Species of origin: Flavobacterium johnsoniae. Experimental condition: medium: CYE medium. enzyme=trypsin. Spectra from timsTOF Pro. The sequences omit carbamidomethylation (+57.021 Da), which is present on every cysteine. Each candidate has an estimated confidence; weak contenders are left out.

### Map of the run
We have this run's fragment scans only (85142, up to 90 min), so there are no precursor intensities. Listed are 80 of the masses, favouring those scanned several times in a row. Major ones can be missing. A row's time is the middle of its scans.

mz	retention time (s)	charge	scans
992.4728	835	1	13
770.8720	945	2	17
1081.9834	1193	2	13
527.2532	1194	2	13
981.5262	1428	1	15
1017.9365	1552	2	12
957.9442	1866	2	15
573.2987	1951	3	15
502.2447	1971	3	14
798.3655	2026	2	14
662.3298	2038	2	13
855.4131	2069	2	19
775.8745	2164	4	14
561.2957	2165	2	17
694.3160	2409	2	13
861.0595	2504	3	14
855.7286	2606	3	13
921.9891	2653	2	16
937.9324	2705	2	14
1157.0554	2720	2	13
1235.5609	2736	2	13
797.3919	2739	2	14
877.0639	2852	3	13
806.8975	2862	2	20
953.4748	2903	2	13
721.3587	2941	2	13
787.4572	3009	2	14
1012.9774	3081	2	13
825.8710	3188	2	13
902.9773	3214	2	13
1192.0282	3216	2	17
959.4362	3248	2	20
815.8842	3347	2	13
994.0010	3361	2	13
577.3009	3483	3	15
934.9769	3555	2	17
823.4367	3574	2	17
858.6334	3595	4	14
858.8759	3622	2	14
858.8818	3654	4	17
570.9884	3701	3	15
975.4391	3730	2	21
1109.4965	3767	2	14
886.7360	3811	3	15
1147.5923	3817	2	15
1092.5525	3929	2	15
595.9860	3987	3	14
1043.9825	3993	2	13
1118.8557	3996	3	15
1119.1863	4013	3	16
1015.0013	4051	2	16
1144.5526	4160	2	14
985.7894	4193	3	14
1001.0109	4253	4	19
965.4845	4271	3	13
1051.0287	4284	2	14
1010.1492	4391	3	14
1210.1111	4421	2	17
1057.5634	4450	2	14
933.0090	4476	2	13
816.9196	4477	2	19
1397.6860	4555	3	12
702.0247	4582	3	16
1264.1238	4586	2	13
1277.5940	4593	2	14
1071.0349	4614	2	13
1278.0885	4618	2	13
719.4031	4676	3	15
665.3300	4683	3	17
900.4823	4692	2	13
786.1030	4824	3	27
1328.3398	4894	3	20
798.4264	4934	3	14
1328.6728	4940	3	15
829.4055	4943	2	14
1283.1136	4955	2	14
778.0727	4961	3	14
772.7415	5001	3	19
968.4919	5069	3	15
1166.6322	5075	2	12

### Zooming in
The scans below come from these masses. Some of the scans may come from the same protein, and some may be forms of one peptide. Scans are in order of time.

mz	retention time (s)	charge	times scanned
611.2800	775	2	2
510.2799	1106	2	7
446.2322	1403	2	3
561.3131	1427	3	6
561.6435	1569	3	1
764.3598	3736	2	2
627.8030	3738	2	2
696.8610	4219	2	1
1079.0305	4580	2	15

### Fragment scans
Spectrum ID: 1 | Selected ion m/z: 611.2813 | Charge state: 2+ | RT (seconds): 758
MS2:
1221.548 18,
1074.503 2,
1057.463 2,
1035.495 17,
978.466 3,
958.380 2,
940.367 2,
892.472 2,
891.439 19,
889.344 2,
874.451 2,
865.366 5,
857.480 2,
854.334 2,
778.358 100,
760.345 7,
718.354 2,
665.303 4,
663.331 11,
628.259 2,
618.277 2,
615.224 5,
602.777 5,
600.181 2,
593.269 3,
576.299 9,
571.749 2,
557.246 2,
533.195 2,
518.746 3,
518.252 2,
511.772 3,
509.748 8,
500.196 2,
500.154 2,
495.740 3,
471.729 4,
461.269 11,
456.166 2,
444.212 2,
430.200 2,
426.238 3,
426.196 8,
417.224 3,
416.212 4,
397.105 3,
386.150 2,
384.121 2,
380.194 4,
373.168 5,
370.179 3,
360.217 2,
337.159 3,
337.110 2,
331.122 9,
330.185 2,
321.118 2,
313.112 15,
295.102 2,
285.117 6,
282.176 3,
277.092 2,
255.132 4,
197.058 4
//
ID: ADGSLN[Deamidated]SDTNVK
Reliability: firm
From: TonB-dependent siderophore receptor (Fjoh_2280, A5FHK7)
Labelled peaks: y7 = 778.36; y8 = 891.44; y10 = 1035.50; b4-H2O = 313.11; y4 = 461.27; y6 = 663.33; y5 = 576.30; b4 = 331.12; b5-H2O = 426.20; y7-H2O = 760.35; precursor-NH3++ = 602.78; int(DGSL) = 373.17; a5 = 416.21; y9 = 978.47; y10++ = 518.25; b5 = 444.21; b7-H2O = 628.26; b10-H2O = 958.38

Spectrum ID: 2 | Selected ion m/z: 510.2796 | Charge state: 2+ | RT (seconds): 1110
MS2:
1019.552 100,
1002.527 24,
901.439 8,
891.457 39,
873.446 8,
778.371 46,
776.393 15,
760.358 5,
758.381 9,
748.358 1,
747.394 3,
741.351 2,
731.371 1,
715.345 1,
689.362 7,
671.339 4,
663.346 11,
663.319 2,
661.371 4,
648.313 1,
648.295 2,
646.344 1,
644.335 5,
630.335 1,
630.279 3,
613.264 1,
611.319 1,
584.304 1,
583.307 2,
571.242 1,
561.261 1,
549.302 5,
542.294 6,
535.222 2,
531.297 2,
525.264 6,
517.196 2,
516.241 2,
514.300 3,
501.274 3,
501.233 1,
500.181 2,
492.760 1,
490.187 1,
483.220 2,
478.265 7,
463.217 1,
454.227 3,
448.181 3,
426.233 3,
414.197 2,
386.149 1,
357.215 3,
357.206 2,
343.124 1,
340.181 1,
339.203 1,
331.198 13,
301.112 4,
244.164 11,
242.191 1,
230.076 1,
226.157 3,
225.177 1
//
ID: KLDNAFSPK
Reliability: firm
From: TonB-dependent siderophore receptor (Fjoh_2280, A5FHK7)
Labelled peaks: precursor = 1019.55; y7 = 778.37; y8 = 891.46; b7 = 776.39; y3 = 331.20; y6 = 663.35; y2 = 244.16; b7-H2O = 758.38; b8 = 873.45; b6 = 689.36; y4 = 478.27; b5-NH3 = 525.26; b5 = 542.29; y5 = 549.30; y7-H2O = 760.36; int(DNA) = 301.11; a6 = 661.37; int(DNAF) = 448.18; b3 = 357.22; y2-H2O = 226.16; b4-NH3 = 454.23; precursor-H2O++ = 501.27; a5 = 514.30; int(LDNA) = 414.20; y5-H2O = 531.30; int(DN) = 230.08; b3-H2O = 339.20

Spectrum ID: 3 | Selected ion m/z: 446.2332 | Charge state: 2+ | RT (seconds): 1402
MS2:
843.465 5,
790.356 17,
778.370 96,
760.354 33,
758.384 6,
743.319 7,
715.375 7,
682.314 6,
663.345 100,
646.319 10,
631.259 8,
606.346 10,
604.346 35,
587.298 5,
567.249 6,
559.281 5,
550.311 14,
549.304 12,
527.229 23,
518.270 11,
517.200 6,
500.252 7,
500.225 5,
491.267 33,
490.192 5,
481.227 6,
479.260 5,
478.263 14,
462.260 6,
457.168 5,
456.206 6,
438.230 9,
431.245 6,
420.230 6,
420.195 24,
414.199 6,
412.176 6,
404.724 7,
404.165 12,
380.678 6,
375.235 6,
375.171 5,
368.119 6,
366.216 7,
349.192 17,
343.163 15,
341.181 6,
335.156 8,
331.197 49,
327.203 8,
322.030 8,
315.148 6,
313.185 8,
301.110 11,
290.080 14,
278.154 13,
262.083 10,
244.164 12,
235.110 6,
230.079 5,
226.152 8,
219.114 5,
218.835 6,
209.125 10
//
Relative to scan 2, this peptide measures about 128.09 Da lighter. Recurring here: that scan's y2, y3, y4, y5, y6 and y7. Shifted by that mass: scan 2's b5 to 414.20 (b4 here).
ID: LDNAFSPK
Reliability: firm
From: TonB-dependent siderophore receptor (Fjoh_2280, A5FHK7)
Labelled peaks: y6 = 663.35; y7 = 778.37; y3 = 331.20; y7-H2O = 760.35; b3 = 343.16; y4 = 478.26; y2 = 244.16; y5 = 549.30; y6-NH3 = 646.32; y3-H2O = 313.19; b4 = 414.20; y7-H2O++ = 380.68; int(FS) = 235.11; int(AF) = 219.11
Likely interfering peptide: CELAAAMK/2 at m/z 447.21, with y2 = 278.15; b2 = 290.08; y3 = 349.19; y4 = 420.23; y5 = 491.27; y6 = 604.35

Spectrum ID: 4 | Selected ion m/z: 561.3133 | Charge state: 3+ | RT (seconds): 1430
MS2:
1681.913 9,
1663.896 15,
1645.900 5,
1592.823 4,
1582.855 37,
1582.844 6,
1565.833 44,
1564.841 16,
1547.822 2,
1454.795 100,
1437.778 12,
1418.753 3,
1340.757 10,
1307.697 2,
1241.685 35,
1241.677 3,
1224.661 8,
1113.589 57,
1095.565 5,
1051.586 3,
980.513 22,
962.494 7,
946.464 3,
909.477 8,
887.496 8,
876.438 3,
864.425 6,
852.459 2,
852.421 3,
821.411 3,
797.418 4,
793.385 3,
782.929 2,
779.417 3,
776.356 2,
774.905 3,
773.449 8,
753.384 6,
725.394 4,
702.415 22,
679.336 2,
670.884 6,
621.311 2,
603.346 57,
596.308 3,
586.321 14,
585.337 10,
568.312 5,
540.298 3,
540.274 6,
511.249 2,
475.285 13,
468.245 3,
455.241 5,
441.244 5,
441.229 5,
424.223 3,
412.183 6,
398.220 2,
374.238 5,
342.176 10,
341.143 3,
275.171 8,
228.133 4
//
ID: VQNVKPENAVQTVGAK
Reliability: firm
From: TonB-dependent siderophore receptor (Fjoh_2280, A5FHK7)
Labelled peaks: y14 = 1454.80; y11 = 1113.59; y6 = 603.35; y15-NH3 = 1565.83; y15 = 1582.86; y12 = 1241.69; b9 = 980.51; y7 = 702.42; y15-H2O = 1564.84; y6-NH3 = 586.32; y5 = 475.29; y14-NH3 = 1437.78; y13 = 1340.76; b3 = 342.18; y6-H2O = 585.34; precursor = 1681.91; b8 = 909.48; y12-NH3 = 1224.66; y9 = 887.50; y3 = 275.17; y8 = 773.45; b9-H2O = 962.49; int(PENA) = 412.18; y13++ = 670.88; y11-H2O = 1095.57; b8++ = 455.24; y4 = 374.24; b4 = 441.24; b2 = 228.13; b10++ = 540.30; b4-NH3 = 424.22; int(PEN) = 341.14; y15-H2O++ = 782.93; int(PENAV) = 511.25; b7++ = 398.22

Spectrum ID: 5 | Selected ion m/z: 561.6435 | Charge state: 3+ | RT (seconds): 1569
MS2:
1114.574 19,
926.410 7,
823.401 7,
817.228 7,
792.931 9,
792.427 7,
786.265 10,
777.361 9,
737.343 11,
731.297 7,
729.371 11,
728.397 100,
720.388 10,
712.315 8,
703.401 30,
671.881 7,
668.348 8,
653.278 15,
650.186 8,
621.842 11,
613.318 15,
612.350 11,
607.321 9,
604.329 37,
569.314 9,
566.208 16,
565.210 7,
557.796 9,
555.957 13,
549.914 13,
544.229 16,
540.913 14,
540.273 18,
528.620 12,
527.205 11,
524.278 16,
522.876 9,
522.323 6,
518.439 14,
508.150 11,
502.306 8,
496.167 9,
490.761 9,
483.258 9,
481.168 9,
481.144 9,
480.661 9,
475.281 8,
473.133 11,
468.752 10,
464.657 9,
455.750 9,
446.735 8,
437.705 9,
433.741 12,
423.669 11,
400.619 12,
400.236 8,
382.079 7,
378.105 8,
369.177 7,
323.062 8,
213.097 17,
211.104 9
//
Relative to scan 4, this peptide measures about 0.99 Da heavier. The peaks in common include scan 4's y5. Moved by the same mass: that scan's y6 to 604.33, y7 to 703.40, y11 to 1114.57.
ID: VQNVKPENAVQ[Deamidated]TVGAK
Reliability: good
From: TonB-dependent siderophore receptor (Fjoh_2280, A5FHK7)
Labelled peaks: y14++ = 728.40; y6 = 604.33; y7 = 703.40; y11 = 1114.57; y12-NH3++ = 613.32; precursor-NH3+++ = 555.96; y15+++ = 528.62; y12++ = 621.84; b9++ = 490.76; b2-NH3 = 211.10; y11++ = 557.80; y15++ isotope = 792.93; b8-NH3++ = 446.74; y5 = 475.28; y15++ = 792.43

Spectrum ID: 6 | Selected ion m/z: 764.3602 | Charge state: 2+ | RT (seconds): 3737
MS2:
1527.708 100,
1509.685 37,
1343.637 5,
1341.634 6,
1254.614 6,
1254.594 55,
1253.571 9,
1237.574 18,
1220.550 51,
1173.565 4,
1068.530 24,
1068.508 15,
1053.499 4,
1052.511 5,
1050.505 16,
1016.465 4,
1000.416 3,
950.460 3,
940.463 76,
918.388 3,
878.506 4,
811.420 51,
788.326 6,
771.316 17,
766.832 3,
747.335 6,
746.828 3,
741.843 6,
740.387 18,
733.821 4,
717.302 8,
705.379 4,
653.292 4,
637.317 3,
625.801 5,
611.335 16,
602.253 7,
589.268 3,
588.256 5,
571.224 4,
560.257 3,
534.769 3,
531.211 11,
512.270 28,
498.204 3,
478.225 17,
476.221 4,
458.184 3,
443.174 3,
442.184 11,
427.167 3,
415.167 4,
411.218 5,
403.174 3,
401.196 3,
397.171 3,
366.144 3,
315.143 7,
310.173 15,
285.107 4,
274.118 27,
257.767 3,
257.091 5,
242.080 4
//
ID: WSWQEAEVTTYK
Reliability: firm
From: TonB-dependent siderophore receptor (Fjoh_2280, A5FHK7)
Labelled peaks: precursor = 1527.71; y8 = 940.46; y10 = 1254.59; y7 = 811.42; y4 = 512.27; b2 = 274.12; y9 = 1068.53; y10-NH3 = 1237.57; y6 = 740.39; b6-NH3 = 771.32; y5 = 611.34; y9-H2O = 1050.51; y2 = 310.17; b3-H2O = 442.18; b5 = 717.30; int(WQ) = 315.14; b6 = 788.33; y11 = 1341.63; y3 = 411.22; b4 = 588.26; b4-NH3 = 571.22; b8 = 1016.47; y9++ = 534.77

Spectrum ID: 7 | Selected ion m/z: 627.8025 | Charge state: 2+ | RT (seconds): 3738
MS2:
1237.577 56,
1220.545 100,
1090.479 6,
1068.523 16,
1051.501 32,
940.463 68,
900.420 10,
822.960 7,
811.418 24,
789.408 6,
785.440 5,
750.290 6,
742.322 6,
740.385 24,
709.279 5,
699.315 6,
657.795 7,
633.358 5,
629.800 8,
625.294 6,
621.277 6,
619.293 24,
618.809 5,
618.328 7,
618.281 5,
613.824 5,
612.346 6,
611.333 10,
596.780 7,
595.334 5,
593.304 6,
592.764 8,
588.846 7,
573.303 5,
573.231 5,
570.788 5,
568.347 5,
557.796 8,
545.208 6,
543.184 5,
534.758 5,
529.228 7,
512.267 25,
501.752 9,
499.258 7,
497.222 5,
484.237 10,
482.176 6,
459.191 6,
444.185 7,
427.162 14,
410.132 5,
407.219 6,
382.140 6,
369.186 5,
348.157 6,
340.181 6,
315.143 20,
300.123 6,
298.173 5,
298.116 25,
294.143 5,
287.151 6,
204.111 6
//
Relative to scan 6, the neutral mass is about 273.12 Da lighter. The peaks in common include that scan's y4, y5, y6, y7, y8, y9 and y9++. Shifted by that mass: scan 6's b4 to 315.14 (b2 here), b5 to 444.19 (b3 here).
ID: WQEAEVTTYK
Reliability: firm
From: TonB-dependent siderophore receptor (Fjoh_2280, A5FHK7)
Labelled peaks: y8 = 940.46; y9-NH3 = 1051.50; b2-NH3 = 298.12; y4 = 512.27; y6 = 740.39; precursor-NH3++ = 619.29; y7 = 811.42; b2 = 315.14; y9 = 1068.52; b3-NH3 = 427.16; y5 = 611.33; b3 = 444.19; b9-H2O = 1090.48; a2 = 287.15; precursor-H2O++ = 618.81; b4-H2O = 497.22; y9++ = 534.76

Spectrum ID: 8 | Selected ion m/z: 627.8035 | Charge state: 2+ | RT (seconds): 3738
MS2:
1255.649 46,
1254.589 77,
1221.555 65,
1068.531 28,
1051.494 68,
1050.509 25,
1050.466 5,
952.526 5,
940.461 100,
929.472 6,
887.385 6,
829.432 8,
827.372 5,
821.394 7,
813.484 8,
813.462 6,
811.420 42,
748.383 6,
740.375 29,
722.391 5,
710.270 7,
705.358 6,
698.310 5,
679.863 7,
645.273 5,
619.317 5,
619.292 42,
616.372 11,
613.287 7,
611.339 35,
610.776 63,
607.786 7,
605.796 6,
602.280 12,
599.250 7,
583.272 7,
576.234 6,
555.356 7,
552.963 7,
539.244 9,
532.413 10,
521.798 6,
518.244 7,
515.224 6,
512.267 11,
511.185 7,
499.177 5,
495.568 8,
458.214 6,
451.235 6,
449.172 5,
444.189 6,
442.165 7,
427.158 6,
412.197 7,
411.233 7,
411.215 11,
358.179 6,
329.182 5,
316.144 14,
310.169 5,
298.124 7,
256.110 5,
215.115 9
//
Same precursor as scan 7 and at about the same time. Recurring here: that scan's b3, y4, y5, y6, y7, y8 and y9.
ID: WQEAEVTTYK
Reliability: firm
From: TonB-dependent siderophore receptor (Fjoh_2280, A5FHK7)
Labelled peaks: y8 = 940.46; y9-NH3 = 1051.49; y7 = 811.42; precursor-NH3++ = 619.29; y5 = 611.34; y6 = 740.38; y9 = 1068.53; y9-H2O = 1050.51; y4 = 512.27; b2-NH3 = 298.12; b3-NH3 = 427.16; b4 = 515.22; b3 = 444.19

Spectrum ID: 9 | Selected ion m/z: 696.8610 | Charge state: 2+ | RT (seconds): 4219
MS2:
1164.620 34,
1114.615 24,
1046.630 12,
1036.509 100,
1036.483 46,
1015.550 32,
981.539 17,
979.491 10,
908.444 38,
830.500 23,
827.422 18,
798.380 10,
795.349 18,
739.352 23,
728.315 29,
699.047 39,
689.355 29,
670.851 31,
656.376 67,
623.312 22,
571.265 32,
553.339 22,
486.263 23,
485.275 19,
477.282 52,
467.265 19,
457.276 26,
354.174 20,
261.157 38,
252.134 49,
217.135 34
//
ID: GVSIGAIGN[Deamidated]YIGDR
Reliability: good
From: TonB-dependent siderophore receptor (Fjoh_2280, A5FHK7)
Labelled peaks: y10 = 1036.51; y8 = 908.44; a6 = 457.28; y5 = 623.31; b6 = 485.28; b6-H2O = 467.27; y7 = 795.35; y9 = 979.49

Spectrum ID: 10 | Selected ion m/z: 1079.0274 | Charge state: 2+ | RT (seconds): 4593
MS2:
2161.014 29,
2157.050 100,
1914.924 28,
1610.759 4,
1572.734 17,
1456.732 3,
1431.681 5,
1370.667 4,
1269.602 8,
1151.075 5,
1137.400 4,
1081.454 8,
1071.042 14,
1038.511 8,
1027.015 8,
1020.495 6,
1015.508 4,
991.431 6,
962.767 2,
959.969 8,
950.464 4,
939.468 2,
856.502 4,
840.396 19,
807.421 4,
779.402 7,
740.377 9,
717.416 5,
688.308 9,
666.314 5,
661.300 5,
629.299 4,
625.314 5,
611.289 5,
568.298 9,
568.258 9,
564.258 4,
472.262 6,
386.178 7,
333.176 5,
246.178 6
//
ID: EIPIDGYTTIDVSAGYTWR
Reliability: good
From: TonB-dependent siderophore receptor (Fjoh_2280, A5FHK7)
Labelled peaks: precursor = 2157.05; y17 = 1914.92; y7 = 840.40; y14-NH3 = 1572.73; b5 = 568.30; b6 = 625.31; y8 = 939.47

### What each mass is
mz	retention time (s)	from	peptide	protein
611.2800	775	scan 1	ADGSLN[Deamidated]SDTNVK	TonB-dependent siderophore receptor (A5FHK7)
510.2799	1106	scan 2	KLDNAFSPK	TonB-dependent siderophore receptor (A5FHK7)
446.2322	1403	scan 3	LDNAFSPK	TonB-dependent siderophore receptor (A5FHK7)
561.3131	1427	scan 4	VQNVKPENAVQTVGAK	TonB-dependent siderophore receptor (A5FHK7)
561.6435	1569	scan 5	VQNVKPENAVQ[Deamidated]TVGAK	TonB-dependent siderophore receptor (A5FHK7)
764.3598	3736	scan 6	WSWQEAEVTTYK	TonB-dependent siderophore receptor (A5FHK7)
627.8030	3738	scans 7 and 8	WQEAEVTTYK	TonB-dependent siderophore receptor (A5FHK7)
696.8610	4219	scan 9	GVSIGAIGN[Deamidated]YIGDR	TonB-dependent siderophore receptor (A5FHK7)
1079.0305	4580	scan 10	EIPIDGYTTIDVSAGYTWR	TonB-dependent siderophore receptor (A5FHK7)

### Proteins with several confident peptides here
- Scans 1, 2, 3, 4, 5, 6, 7, 8, 9 and 10: 8 peptides of TonB-dependent siderophore receptor (Fjoh_2280, A5FHK7). These scans cover residues 442-453, 460-484, 561-572, 647-660 and 683-701 of its 742 residues.